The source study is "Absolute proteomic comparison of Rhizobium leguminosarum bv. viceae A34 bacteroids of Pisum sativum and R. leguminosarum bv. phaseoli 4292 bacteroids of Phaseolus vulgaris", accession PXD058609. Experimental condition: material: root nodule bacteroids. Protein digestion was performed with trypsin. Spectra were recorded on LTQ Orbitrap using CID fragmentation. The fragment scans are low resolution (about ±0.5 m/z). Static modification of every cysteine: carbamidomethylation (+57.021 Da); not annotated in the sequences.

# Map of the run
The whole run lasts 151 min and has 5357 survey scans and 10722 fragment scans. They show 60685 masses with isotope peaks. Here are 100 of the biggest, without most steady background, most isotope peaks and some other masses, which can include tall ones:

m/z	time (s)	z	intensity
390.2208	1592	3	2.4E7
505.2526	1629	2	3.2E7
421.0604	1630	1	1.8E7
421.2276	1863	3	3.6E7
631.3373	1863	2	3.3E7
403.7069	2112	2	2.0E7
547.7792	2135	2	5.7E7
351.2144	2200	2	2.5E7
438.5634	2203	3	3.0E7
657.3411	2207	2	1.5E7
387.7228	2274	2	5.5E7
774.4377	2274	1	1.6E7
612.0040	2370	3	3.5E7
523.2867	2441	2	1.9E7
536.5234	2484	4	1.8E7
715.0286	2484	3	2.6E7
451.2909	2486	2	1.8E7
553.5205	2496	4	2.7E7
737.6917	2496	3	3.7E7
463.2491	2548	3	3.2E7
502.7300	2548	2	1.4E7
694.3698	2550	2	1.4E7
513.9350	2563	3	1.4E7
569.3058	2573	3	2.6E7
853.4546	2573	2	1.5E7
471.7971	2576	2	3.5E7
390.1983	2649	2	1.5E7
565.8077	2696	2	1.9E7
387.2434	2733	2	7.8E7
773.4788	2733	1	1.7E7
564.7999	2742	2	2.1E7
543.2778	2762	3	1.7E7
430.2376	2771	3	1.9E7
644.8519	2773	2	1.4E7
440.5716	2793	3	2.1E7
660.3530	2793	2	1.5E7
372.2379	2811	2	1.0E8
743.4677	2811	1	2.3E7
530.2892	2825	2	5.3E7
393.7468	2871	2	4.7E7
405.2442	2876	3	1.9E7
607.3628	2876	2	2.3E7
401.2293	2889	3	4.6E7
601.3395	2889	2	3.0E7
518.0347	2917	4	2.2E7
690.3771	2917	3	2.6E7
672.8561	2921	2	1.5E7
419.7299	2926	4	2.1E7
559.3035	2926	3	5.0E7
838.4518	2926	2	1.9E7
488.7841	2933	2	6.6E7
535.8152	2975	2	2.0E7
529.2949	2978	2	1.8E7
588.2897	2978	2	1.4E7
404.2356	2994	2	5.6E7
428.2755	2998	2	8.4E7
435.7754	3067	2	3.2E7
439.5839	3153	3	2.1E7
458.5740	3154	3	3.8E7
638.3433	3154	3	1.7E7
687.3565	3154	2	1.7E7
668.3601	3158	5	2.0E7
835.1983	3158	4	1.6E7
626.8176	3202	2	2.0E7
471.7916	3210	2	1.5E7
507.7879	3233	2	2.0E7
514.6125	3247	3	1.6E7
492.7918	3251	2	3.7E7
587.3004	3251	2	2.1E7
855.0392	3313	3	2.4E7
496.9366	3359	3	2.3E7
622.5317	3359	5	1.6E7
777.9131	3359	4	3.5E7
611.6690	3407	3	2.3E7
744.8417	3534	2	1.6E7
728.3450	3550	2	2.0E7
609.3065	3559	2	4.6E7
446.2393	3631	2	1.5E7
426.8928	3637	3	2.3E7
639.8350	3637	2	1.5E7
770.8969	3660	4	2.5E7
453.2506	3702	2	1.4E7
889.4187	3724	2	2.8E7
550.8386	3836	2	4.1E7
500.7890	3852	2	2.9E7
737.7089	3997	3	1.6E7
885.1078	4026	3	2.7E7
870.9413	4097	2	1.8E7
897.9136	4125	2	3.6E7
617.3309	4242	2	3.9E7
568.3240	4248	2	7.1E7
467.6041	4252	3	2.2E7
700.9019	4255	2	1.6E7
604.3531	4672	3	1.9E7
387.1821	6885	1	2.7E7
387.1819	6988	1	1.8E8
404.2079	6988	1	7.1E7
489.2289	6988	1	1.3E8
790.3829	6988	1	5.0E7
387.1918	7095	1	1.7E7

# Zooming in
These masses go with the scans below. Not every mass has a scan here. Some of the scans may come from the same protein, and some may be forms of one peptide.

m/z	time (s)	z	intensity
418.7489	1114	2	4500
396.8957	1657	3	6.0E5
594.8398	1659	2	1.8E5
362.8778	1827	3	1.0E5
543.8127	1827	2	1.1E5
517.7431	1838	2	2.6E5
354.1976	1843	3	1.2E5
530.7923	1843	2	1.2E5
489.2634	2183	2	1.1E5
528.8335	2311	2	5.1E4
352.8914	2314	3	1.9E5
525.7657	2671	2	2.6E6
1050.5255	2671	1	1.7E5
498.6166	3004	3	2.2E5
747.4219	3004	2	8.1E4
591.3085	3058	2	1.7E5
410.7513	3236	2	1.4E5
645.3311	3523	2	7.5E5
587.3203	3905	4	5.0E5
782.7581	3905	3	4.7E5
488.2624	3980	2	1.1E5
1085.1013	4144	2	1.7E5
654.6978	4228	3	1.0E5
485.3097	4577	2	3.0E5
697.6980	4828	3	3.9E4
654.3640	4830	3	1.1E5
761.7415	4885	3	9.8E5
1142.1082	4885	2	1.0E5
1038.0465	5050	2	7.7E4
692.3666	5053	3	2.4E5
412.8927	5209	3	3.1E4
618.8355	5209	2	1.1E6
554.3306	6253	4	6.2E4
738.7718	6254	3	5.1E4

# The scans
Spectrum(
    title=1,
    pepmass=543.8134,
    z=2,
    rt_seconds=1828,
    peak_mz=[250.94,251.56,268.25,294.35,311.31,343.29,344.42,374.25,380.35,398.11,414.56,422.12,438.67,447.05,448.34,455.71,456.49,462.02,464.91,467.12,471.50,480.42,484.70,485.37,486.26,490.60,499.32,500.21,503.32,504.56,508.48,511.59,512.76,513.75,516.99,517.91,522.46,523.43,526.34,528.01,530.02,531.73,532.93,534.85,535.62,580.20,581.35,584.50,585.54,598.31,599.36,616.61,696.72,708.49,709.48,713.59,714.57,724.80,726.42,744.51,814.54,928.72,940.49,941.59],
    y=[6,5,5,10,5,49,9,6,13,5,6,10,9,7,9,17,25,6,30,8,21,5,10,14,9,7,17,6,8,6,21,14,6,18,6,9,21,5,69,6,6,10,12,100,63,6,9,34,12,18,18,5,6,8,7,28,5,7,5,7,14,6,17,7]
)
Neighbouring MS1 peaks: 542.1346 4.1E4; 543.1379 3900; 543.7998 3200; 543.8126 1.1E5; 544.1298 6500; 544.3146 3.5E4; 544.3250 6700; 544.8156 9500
Putative peptide: ASNTELKPVK - firm, 99%
Fragment assignments:
343.29,y3
374.25,b4
464.91,y8(2+)
471.50,y4
503.32,b5
508.48,y9(2+)
534.85,precursor-H2O(2+)
584.50,y5
585.54,y5 13C
598.31,b6-H2O
713.59,y6
714.57,y6 13C
726.42,b7-H2O
744.51,b7
814.54,y7
928.72,y8
940.49,b9
941.59,b9 13C

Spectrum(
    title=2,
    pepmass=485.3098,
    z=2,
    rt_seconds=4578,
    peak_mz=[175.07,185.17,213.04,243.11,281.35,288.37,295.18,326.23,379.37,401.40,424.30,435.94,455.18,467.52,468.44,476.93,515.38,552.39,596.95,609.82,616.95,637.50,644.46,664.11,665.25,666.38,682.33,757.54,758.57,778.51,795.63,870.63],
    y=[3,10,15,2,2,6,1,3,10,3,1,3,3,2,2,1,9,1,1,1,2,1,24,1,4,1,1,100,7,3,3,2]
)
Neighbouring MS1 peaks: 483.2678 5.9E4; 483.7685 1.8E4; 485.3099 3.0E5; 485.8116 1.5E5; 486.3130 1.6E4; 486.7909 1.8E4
Putative peptide: VLLENLLR - firm, 99%
Fragment assignments:
175.07,y1
185.17,a2
213.04,b2
288.37,y2
326.23,b3
379.37,y6(2+)
401.40,y3
435.94,y7(2+)
455.18,b4
515.38,y4
644.46,y5
665.25,b6-NH3
666.38,b6-NH3 13C
757.54,y6
758.57,y6 13C
778.51,b7-NH3
795.63,b7

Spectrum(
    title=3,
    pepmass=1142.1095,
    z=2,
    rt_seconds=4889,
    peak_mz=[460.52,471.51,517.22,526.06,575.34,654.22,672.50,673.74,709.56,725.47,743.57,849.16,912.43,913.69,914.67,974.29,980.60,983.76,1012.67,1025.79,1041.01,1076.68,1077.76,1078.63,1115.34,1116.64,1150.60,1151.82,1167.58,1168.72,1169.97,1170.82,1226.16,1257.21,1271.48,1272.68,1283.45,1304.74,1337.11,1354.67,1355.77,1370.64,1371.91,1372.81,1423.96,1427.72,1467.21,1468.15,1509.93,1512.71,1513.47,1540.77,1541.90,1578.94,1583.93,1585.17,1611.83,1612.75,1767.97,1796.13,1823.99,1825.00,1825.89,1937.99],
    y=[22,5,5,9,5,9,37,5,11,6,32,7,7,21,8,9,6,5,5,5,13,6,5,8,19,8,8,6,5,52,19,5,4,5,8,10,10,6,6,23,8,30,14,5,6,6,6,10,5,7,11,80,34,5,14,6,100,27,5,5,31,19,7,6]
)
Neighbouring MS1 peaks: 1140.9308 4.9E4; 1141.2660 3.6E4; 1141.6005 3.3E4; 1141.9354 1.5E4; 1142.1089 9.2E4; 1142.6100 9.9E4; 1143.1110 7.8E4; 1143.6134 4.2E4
Putative peptide: MNEIVTQIADRVGIAPDLAEK - firm, 99%
Fragment assignments:
460.52,y4
575.34,y5
672.50,y6
743.57,y7
849.16,y16(2+)
912.43,b8-NH3
913.69,y9
914.67,y9 13C
1012.67,y10
1076.68,y20(2+)
1115.34,b10
1150.60,y11-H2O
1168.72,y11
1271.48,b11
1283.45,y12
1354.67,y13
1355.77,y13 13C
1370.64,b12
1427.72,b13
1468.15,y14
1540.77,b14
1541.90,b14 13C
1578.94,y15-NH3
1583.93,a15
1611.83,b15
1612.75,b15 13C
1796.13,y17
1823.99,b17
1825.00,b17 13C

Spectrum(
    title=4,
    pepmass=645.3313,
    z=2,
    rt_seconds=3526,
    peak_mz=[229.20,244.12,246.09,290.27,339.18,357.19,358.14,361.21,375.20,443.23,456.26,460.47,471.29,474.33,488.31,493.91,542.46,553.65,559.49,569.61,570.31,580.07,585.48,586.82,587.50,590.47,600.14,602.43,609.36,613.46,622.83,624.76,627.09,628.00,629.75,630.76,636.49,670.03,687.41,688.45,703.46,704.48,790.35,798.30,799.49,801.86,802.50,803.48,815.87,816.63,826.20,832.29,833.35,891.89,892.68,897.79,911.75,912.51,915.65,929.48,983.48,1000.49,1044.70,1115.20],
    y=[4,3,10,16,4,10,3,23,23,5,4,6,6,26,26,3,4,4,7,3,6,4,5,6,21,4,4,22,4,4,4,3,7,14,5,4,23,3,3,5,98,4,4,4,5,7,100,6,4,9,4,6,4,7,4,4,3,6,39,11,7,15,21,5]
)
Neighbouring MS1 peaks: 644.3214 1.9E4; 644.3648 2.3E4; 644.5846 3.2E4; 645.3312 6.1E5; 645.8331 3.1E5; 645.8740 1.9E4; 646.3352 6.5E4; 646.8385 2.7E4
Compared with scan 3, the neutral mass is about 993.56 Da lighter. Shifted by that mass: that scan's y12 to 290.27 (y2 here), y13 to 361.21 (y3 here), y14 to 474.33 (y4 here), y17 to 802.50 (y7 here).
Putative peptide: MNEIVTQIADR - firm, 99%
Fragment assignments:
229.20,b2-NH3
246.09,b2
290.27,y2
357.19,b3-H2O
361.21,y3
375.20,b3
456.26,y4-H2O
471.29,b4-NH3
474.33,y4
488.31,b4
570.31,b5-NH3
587.50,b5
602.43,y5
636.49,precursor-H2O(2+)
688.45,b6
703.46,y6
704.48,y6 13C
799.49,b7-NH3
802.50,y7
803.48,y7 13C
816.63,b7
912.51,b8-NH3
915.65,y8
929.48,b8
983.48,b9-NH3
1000.49,b9
1044.70,y9

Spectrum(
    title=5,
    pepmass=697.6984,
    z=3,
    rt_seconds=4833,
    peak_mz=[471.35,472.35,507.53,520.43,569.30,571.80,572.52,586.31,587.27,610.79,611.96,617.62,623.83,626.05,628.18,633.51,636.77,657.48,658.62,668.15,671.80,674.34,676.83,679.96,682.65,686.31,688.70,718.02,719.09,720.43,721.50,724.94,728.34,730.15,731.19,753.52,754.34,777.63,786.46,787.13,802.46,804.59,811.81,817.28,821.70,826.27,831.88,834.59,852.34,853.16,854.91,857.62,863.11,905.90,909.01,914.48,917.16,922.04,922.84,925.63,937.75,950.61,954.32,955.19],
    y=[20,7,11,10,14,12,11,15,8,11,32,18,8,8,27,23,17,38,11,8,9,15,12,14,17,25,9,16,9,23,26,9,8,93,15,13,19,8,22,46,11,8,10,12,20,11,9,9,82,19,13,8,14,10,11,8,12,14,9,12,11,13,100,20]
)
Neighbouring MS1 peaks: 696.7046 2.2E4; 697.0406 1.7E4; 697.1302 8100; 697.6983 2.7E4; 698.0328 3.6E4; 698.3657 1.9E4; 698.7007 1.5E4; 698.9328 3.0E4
Putative peptide: ALGM(ox)MLGFLQREAADGPVAK - fair, 80%; alternatively ALGMM(ox)LGFLQREAADGPVAK - speculative, 15%
Fragment assignments, assuming the first:
471.35,y5
472.35,y5 13C
507.53,y10(2+)
520.43,b5
586.31,y6
628.18,y12(2+)
633.51,b6
657.48,y7
658.62,y7 13C
682.65,b12(2+)
718.02,b13(2+)
728.34,y8
730.15,y14(2+)
753.52,b14(2+)
786.46,y15(2+)
852.34,y16(2+)
857.62,y9
925.63,y17(2+)
937.75,b18(2+)
950.61,b9
954.32,y18(2+)

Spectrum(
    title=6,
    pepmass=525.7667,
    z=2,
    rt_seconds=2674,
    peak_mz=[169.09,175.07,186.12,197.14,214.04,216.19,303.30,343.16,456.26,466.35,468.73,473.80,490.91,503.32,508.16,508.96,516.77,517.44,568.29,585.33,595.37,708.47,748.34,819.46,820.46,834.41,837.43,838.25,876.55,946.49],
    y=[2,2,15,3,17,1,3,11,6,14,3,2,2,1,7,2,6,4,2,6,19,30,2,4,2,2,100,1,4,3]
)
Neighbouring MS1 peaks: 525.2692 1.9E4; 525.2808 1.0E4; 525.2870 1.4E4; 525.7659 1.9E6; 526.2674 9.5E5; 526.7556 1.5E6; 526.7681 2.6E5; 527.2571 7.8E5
Putative peptide: NVELEYQR - firm, 99%
Fragment assignments:
175.07,y1
186.12,a2
197.14,b2-NH3
214.04,b2
303.30,y2
343.16,b3
456.26,b4
466.35,y3
468.73,y7(2+)
516.77,precursor-H2O(2+)
568.29,b5-NH3
585.33,b5
595.37,y4
708.47,y5
748.34,b6
819.46,y6-H2O
837.43,y6
838.25,y6 13C
876.55,b7

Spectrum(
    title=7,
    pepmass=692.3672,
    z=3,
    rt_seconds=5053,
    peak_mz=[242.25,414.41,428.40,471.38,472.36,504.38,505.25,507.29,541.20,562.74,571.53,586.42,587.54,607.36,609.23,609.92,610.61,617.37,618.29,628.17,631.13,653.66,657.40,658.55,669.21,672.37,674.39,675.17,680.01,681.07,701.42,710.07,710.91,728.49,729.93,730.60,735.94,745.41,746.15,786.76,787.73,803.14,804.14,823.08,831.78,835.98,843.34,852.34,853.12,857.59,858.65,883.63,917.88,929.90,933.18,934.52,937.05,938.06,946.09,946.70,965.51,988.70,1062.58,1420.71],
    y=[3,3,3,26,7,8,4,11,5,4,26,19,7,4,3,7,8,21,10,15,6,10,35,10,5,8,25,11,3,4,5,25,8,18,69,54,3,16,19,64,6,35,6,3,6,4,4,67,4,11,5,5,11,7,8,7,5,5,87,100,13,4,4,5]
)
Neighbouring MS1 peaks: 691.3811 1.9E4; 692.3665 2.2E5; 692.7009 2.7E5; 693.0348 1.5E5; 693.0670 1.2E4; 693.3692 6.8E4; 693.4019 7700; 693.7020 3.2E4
Putative peptide: ALGMMLGFLQREAADGPVAK - firm, 99%
Fragment assignments:
242.25,b3
414.41,y4
471.38,y5
472.36,y5 13C
504.38,b5
507.29,y10(2+)
571.53,y11(2+)
586.42,y6
587.54,y6 13C
609.92,b11(2+)
617.37,b6
618.29,b6 13C
628.17,y12(2+)
657.40,y7
658.55,y7 13C
674.39,b7 or b12(2+)
710.07,b13(2+)
728.49,y8
729.93,y14(2+)
745.41,b14(2+)
786.76,y15(2+)
803.14,b15(2+)
831.78,b16(2+)
852.34,y16(2+)
857.59,y9
858.65,y9 13C
917.88,y17(2+)
934.52,b9
937.05,y18-H2O(2+)
946.09,y18(2+)
1062.58,b10

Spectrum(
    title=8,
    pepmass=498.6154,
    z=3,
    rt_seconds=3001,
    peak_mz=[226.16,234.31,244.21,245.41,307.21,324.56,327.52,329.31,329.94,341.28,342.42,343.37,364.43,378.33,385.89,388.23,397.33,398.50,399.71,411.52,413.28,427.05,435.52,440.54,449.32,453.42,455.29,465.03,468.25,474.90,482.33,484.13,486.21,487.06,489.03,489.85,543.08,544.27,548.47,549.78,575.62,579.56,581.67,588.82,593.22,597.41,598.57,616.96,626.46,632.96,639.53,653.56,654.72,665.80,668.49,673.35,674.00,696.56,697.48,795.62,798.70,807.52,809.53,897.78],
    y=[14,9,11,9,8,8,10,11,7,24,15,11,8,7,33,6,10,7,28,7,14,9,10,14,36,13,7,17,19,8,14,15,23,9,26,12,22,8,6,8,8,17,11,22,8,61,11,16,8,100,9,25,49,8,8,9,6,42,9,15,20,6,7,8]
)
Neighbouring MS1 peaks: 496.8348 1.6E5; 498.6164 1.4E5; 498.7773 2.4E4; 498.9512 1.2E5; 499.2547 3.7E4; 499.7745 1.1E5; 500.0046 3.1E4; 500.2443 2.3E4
Putative peptide: TKDRIALVEAYSK - firm, 99%
Fragment assignments:
234.31,y2
397.33,y3
449.32,b8(2+)
468.25,y4
549.78,b10(2+)
575.62,y10(2+)
597.41,y5
598.57,y5 13C
632.96,y11(2+)
696.56,y6
697.48,y6 13C
798.70,b7
809.53,y7
897.78,b8

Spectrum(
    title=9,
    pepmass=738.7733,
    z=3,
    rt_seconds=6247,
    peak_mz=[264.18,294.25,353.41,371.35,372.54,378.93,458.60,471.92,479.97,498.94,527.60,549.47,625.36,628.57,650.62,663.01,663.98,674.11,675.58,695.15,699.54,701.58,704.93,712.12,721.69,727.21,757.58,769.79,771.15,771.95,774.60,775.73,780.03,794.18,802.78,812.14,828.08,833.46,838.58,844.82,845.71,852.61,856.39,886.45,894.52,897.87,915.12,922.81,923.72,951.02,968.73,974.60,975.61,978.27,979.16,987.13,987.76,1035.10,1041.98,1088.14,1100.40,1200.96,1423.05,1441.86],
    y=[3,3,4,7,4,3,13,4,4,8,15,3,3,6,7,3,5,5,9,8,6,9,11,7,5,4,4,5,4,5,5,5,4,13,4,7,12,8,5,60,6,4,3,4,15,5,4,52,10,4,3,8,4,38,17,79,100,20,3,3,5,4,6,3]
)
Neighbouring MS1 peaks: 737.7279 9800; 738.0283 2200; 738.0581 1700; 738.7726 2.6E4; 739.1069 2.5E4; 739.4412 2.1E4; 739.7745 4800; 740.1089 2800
Putative peptide: LKEGVTATDLVLTVVQMLRK - firm, 99%
Fragment assignments:
353.41,b3-H2O
371.35,b3
458.60,b9(2+)
527.60,b5
628.57,b6
650.62,y11(2+)
675.58,y5
699.54,b7
757.58,y6-NH3
774.60,y6
794.18,y14(2+)
844.82,y15(2+)
894.52,y16(2+)
922.81,y17(2+)
978.27,y18-H2O(2+)
987.13,y18(2+)

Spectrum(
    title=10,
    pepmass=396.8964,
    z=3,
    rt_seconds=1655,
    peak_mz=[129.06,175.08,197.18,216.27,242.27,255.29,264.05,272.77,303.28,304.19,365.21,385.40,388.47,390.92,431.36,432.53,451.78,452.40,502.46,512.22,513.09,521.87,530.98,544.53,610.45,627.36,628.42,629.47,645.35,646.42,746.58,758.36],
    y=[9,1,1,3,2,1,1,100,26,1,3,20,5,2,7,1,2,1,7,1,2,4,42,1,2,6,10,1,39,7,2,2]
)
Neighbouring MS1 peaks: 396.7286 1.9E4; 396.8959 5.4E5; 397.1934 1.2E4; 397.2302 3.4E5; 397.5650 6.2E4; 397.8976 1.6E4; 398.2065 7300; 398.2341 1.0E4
Putative peptide: KGTGVSDIKGAR - firm, 99%
Fragment assignments:
216.27,y4(2+)
272.77,y5(2+)
303.28,y3
431.36,y4
432.53,y4 13C
451.78,y9(2+)
502.46,y10(2+)
521.87,y11-H2O(2+)
530.98,y11(2+)
627.36,b7-H2O
628.42,b7-NH3
629.47,b7-NH3 13C
645.35,b7
646.42,b7 13C
758.36,b8

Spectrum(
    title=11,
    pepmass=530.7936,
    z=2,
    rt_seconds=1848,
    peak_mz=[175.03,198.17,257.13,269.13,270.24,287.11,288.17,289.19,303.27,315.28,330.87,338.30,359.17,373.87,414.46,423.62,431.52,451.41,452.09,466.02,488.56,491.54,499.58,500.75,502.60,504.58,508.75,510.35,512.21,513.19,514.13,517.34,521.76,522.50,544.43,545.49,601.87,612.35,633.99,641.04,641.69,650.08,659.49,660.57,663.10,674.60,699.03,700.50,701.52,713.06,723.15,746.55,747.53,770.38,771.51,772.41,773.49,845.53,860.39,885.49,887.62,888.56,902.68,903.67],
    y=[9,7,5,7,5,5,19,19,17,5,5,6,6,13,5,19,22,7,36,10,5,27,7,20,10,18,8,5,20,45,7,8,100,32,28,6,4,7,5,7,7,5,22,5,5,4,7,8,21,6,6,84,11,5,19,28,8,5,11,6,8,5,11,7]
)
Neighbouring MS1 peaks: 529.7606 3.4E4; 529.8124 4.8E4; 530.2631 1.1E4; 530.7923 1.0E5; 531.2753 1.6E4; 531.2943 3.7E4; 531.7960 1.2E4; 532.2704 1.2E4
Relative to scan 10, the neutral mass is about 128.09 Da lighter. Shared peaks include that scan's y3, y4, y9(2+) and y10(2+). Shifted by that mass: that scan's b7 to 517.34 (b6 here).
Putative peptide: GTGVSDIKGAR - firm, 99%
Fragment assignments:
198.17,b3-H2O
303.27,y3
315.28,b4
373.87,y7(2+)
423.62,y8(2+)
431.52,y4
452.09,y9(2+)
502.60,y10(2+)
517.34,b6
521.76,precursor-H2O(2+)
544.43,y5
545.49,y5 13C
612.35,b7-H2O
659.49,y6
660.57,y6 13C
746.55,y7
747.53,y7 13C
845.53,y8
885.49,y9-NH3
902.68,y9
903.67,y9 13C

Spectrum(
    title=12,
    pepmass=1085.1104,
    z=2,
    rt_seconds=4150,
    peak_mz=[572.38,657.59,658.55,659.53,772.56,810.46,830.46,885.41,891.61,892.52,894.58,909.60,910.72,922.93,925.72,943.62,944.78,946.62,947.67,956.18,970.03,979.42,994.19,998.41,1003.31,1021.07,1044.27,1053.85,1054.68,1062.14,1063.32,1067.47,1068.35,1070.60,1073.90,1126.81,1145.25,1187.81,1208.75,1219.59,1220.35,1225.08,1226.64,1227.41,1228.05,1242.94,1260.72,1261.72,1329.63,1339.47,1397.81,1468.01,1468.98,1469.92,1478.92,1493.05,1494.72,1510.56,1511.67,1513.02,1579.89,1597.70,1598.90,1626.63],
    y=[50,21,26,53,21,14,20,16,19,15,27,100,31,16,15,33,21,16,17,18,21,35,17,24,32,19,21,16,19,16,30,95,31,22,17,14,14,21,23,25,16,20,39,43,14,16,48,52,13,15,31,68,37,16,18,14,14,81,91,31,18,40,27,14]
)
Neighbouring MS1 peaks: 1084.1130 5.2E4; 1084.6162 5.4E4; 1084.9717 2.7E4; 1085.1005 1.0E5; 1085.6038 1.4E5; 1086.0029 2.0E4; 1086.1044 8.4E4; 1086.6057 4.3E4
Putative peptide: VLGLFGDKITTDHISPAGSIK - good, 90%
Fragment assignments:
572.38,y6
659.53,y7
772.56,y8
830.46,b8
891.61,y9-H2O
909.60,y9
910.72,y9 13C
943.62,b9
944.78,b9 13C
1226.64,y12
1260.72,b12
1397.81,b13
1468.01,y14
1468.98,y14 13C
1579.89,b15-H2O

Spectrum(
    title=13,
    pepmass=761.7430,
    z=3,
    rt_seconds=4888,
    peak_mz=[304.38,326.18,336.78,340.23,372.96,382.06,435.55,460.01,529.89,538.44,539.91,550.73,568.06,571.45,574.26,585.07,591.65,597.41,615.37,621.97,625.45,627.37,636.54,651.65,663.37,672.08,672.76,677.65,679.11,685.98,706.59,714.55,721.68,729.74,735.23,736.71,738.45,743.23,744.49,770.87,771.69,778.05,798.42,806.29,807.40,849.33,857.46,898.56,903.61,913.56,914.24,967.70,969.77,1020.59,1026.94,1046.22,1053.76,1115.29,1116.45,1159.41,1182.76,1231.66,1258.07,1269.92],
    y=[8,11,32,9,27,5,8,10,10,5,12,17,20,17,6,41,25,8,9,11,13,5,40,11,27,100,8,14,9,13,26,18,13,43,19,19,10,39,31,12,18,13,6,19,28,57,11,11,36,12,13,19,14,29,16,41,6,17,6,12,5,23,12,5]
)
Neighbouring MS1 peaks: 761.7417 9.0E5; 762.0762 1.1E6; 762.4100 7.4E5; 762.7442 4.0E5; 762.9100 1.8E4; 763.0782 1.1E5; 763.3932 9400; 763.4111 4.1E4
The same neutral mass as scan 3, in a different charge state and at about the same time. Recurring here: scan 3's y6, y7, y9 and y16(2+).
Putative peptide: MNEIVTQIADRVGIAPDLAEK - firm, 99%
Fragment assignments:
336.78,y6(2+)
585.07,y11(2+)
627.37,b11-H2O(2+)
636.54,b11(2+)
672.08,y6
685.98,b12(2+)
714.55,b13(2+)
743.23,y7
770.87,b14(2+)
806.29,b15(2+)
849.33,y16(2+)
898.56,y17(2+)
903.61,b17-H2O(2+)
913.56,y9

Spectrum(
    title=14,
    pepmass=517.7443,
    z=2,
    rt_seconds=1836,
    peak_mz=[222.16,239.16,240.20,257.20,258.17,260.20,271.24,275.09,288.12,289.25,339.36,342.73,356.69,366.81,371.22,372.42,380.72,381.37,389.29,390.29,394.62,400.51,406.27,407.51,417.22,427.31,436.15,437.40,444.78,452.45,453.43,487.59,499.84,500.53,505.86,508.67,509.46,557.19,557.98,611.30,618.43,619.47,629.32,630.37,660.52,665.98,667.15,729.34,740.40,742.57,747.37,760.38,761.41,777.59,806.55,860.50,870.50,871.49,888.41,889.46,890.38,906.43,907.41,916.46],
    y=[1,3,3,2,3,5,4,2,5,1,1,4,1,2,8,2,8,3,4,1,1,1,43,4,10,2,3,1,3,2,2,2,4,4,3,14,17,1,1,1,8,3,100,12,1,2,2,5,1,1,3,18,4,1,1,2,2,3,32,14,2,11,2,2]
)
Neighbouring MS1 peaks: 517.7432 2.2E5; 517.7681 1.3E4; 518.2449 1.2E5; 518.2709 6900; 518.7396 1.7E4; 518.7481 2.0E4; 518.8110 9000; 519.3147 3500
Putative peptide: MREPDMQK - firm, 99%
Fragment assignments:
258.17,y2-NH3
260.20,a2
271.24,b2-NH3
275.09,y2
288.12,b2
406.27,y3
417.22,b3
452.45,y7(2+)
508.67,precursor-H2O(2+)
618.43,y5
619.47,y5 13C
629.32,b5
630.37,b5 13C
729.34,y6-H2O
747.37,y6
760.38,b6
761.41,b6 13C
860.50,a7
871.49,b7-NH3
888.41,b7
889.46,b7 13C

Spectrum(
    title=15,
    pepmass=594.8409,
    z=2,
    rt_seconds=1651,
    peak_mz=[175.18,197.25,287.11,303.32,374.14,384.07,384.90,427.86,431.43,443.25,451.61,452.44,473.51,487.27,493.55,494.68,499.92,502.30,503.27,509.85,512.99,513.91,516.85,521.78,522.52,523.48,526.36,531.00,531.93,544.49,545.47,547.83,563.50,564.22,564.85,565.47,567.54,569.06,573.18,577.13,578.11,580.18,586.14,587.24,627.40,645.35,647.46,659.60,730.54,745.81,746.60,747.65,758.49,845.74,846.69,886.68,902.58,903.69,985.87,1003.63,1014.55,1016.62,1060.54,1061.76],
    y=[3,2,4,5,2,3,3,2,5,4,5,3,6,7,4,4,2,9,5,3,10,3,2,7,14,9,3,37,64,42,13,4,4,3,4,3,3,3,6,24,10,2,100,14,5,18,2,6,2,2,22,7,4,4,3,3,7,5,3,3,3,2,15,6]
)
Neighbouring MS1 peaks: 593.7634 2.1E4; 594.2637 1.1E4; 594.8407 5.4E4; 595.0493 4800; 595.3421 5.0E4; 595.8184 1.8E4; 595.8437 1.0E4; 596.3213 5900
Same neutral mass as scan 10, at another charge and at about the same time. Recurring here: scan 10's b7, b8, y3, y4 and y11(2+).
Putative peptide: KGTGVSDIKGAR - firm, 99%
Fragment assignments:
175.18,y1
303.32,y3
431.43,y4
502.30,y10(2+) or a6
531.00,y11(2+)
544.49,y5
545.47,y5 13C
586.14,precursor-H2O(2+)
627.40,b7-H2O
645.35,b7
659.60,y6
746.60,y7
747.65,y7 13C
758.49,b8
845.74,y8
886.68,b9
902.58,y9
903.69,y9 13C
1003.63,y10
1014.55,b11
1060.54,y11

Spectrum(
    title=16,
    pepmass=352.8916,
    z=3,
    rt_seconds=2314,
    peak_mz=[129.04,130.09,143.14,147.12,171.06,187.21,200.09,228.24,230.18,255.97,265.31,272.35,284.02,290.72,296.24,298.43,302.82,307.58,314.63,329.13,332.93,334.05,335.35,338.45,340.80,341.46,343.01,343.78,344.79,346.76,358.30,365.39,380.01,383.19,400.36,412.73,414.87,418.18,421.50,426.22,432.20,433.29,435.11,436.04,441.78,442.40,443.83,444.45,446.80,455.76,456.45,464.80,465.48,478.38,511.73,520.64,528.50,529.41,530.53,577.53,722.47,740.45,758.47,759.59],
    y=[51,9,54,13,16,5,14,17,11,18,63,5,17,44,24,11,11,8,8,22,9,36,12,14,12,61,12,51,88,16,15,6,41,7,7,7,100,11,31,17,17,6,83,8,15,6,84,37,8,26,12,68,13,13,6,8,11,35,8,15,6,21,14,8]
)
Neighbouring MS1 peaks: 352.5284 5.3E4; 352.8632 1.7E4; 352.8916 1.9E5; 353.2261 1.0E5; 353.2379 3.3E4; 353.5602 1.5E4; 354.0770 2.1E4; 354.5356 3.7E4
Putative peptide: GLKTKPWVK - good, 90%
Fragment assignments:
129.04,y1-H2O
143.14,a2
147.12,y1
171.06,b2
228.24,y2-H2O
265.31,y4(2+)
329.13,y5(2+)
334.05,y8(3+)
380.01,y6(2+)
383.19,b4-NH3
400.36,b4
432.20,y3
433.29,y3 13C
443.83,y7(2+)
446.80,b8-H2O(2+)
455.76,b8(2+)
528.50,b5
529.41,y4
530.53,y4 13C
758.47,y6
759.59,y6 13C

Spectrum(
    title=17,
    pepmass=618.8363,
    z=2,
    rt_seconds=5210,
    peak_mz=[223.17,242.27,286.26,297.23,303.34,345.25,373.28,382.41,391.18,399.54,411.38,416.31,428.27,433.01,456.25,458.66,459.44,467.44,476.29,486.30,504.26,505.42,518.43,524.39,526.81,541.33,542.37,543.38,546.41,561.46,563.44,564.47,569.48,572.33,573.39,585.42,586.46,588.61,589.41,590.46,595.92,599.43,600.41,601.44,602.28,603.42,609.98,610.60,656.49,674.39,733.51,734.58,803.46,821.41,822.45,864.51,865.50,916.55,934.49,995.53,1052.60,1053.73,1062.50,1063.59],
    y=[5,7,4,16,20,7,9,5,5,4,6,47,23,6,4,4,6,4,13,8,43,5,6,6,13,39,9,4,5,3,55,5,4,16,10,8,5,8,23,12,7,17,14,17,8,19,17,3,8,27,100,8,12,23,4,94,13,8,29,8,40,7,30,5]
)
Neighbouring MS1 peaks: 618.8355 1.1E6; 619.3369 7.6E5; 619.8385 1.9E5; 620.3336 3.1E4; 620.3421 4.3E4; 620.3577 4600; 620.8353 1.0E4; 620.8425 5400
Against scan 7, this peptide measures about 838.42 Da lighter. The peaks in common include that scan's b3, b5, b9 and b10. Moved by the same mass, divided by the ion's charge: that scan's y18(2+) to 526.81 (y9(2+) here).
Putative peptide: ALGMMLGFLQR - firm, 99%
Fragment assignments:
242.27,b3
286.26,y2-NH3
303.34,y2
345.25,a4
373.28,b4
416.31,y3
476.29,a5
486.30,b5-H2O
504.26,b5
505.42,b5 13C
526.81,y9(2+)
546.41,y4-NH3
563.44,y4
564.47,y4 13C
589.41,a6
599.43,b6-H2O
603.42,y5-NH3
609.98,precursor-H2O(2+)
656.49,b7-H2O
674.39,b7
733.51,y6
734.58,y6 13C
803.46,b8-H2O
821.41,b8
822.45,b8 13C
864.51,y7
865.50,y7 13C
916.55,b9-H2O
934.49,b9
995.53,y8
1052.60,y9
1053.73,y9 13C
1062.50,b10
1063.59,b10 13C

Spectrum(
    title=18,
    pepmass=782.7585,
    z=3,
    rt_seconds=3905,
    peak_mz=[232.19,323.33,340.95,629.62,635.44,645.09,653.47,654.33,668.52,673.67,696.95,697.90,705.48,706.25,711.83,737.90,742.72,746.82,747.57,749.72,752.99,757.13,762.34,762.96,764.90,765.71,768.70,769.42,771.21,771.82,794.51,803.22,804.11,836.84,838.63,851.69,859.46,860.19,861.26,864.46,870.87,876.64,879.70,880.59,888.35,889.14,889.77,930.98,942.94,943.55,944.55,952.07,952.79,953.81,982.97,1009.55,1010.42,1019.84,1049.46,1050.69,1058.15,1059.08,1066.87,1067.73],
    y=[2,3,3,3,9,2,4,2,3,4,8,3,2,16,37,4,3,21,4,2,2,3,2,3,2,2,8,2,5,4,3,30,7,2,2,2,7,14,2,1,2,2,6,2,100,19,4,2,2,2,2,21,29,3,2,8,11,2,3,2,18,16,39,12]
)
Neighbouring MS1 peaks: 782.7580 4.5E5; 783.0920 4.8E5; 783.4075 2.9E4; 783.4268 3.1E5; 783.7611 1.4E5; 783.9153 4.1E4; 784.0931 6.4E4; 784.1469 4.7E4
Putative peptide: TINDKGLIVSGVLSGNRNFEGR - good, 90%
Fragment assignments:
232.19,y2
635.44,y18(3+)
653.47,y12(2+)
696.95,y13(2+)
711.83,y20(3+)
746.82,y14(2+)
803.22,y15(2+)
859.46,y16(2+)
888.35,y17(2+)
952.07,y18(2+)
1009.55,y19(2+)
1066.87,y20(2+)

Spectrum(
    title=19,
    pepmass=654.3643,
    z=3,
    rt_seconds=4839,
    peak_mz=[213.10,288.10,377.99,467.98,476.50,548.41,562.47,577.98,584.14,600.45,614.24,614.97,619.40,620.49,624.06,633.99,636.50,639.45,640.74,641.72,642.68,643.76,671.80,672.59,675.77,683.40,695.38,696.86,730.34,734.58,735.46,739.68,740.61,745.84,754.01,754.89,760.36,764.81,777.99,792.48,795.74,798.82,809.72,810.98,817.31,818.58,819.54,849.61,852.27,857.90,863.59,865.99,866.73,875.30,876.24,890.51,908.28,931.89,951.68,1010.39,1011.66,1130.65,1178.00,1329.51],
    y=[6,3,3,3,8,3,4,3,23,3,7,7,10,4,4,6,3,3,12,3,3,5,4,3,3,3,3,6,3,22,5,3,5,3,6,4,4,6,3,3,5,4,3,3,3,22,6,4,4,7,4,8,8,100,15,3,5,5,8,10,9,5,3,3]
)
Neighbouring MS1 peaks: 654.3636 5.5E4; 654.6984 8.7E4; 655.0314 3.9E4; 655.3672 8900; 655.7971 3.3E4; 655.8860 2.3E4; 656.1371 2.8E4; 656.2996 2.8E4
Compared with scan 2, the neutral mass is about 991.47 Da heavier. Recurring here: that scan's b2 and b7. Shifted by that mass, divided by the ion's charge: scan 2's y6(2+) to 875.30 (y15(2+) here).
Putative peptide: VLLENLLRFEDGQSVTK - firm, 99%
Fragment assignments:
213.10,b2
476.50,b8(2+)
562.47,y5
584.14,y10(2+)
619.40,y6
620.49,y6 13C
640.74,y11(2+)
696.86,y12(2+)
734.58,y7
735.46,y7 13C
754.01,y13(2+)
795.74,b7
818.58,y14(2+)
863.59,y8
875.30,y15(2+)
951.68,b8
1010.39,y9

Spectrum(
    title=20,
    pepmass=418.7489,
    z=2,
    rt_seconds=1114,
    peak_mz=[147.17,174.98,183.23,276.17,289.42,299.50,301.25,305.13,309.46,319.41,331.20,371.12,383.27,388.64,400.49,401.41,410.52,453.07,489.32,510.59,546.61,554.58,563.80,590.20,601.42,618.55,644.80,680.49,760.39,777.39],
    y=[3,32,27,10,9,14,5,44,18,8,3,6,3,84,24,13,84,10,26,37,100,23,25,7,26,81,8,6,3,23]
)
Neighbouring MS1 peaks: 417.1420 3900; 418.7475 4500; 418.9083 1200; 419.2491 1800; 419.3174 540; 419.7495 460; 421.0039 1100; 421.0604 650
Putative peptide: not identified

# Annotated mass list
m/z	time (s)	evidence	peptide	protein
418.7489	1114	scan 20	no label	-
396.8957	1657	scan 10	KGTGVSDIKGAR	acnA
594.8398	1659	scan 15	KGTGVSDIKGAR	acnA
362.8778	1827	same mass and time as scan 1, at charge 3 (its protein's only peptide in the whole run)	ASNTELKPVK	hmgA (rests on one peptide)
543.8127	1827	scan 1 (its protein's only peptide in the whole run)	ASNTELKPVK	hmgA (rests on one peptide)
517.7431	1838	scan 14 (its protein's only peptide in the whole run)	MREPDMQK	SAM-dependent methyltransferase (A0A179BEC6) (rests on one peptide)
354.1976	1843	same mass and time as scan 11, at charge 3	GTGVSDIKGAR	acnA
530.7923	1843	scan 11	GTGVSDIKGAR	acnA
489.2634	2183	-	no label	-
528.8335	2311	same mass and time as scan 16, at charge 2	GLKTKPWVK	acnA
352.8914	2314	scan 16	GLKTKPWVK	acnA
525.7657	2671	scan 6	NVELEYQR	acnA
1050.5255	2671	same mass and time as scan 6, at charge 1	NVELEYQR	acnA
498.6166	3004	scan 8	TKDRIALVEAYSK	acnA
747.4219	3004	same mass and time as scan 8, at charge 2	TKDRIALVEAYSK	acnA
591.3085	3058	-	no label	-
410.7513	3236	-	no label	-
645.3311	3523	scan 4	MNEIVTQIADR	DUF937 domain-containing protein (A0A179BE85)
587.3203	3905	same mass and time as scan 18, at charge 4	TINDKGLIVSGVLSGNRNFEGR	acnA
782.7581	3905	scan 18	TINDKGLIVSGVLSGNRNFEGR	acnA
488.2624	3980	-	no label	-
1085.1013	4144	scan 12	VLGLFGDKITTDHISPAGSIK	acnA
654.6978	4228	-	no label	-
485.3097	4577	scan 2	VLLENLLR	acnA
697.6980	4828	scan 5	ALGM(ox)MLGFLQREAADGPVAK (site uncertain)	DUF937 domain-containing protein (A0A179BE85)
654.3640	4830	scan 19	VLLENLLRFEDGQSVTK	acnA
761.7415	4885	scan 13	MNEIVTQIADRVGIAPDLAEK	DUF937 domain-containing protein (A0A179BE85)
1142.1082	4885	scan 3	MNEIVTQIADRVGIAPDLAEK	DUF937 domain-containing protein (A0A179BE85)
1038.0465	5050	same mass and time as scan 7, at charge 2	ALGMMLGFLQREAADGPVAK	DUF937 domain-containing protein (A0A179BE85)
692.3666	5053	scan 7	ALGMMLGFLQREAADGPVAK	DUF937 domain-containing protein (A0A179BE85)
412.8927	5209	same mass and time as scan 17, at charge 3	ALGMMLGFLQR	DUF937 domain-containing protein (A0A179BE85)
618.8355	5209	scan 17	ALGMMLGFLQR	DUF937 domain-containing protein (A0A179BE85)
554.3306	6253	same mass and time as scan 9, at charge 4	LKEGVTATDLVLTVVQMLRK	acnA
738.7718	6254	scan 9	LKEGVTATDLVLTVVQMLRK	acnA

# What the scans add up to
- Scans 2, 6, 8, 9, 10, 11, 12, 15, 16, 18 and 19: 10 peptides of Aconitate hydratase (acnA, A0A2Z4YH97). These scans cover residues 46-62, 148-155, 261-280, 336-348, 460-468, 520-541 and 655-687 of its 896 residues.
- Scans 3, 4, 5, 7, 13 and 17: 4 peptides of DUF937 domain-containing protein (A4U53_33110, A0A179BE85). These scans cover residues 1-41 of its 130 residues.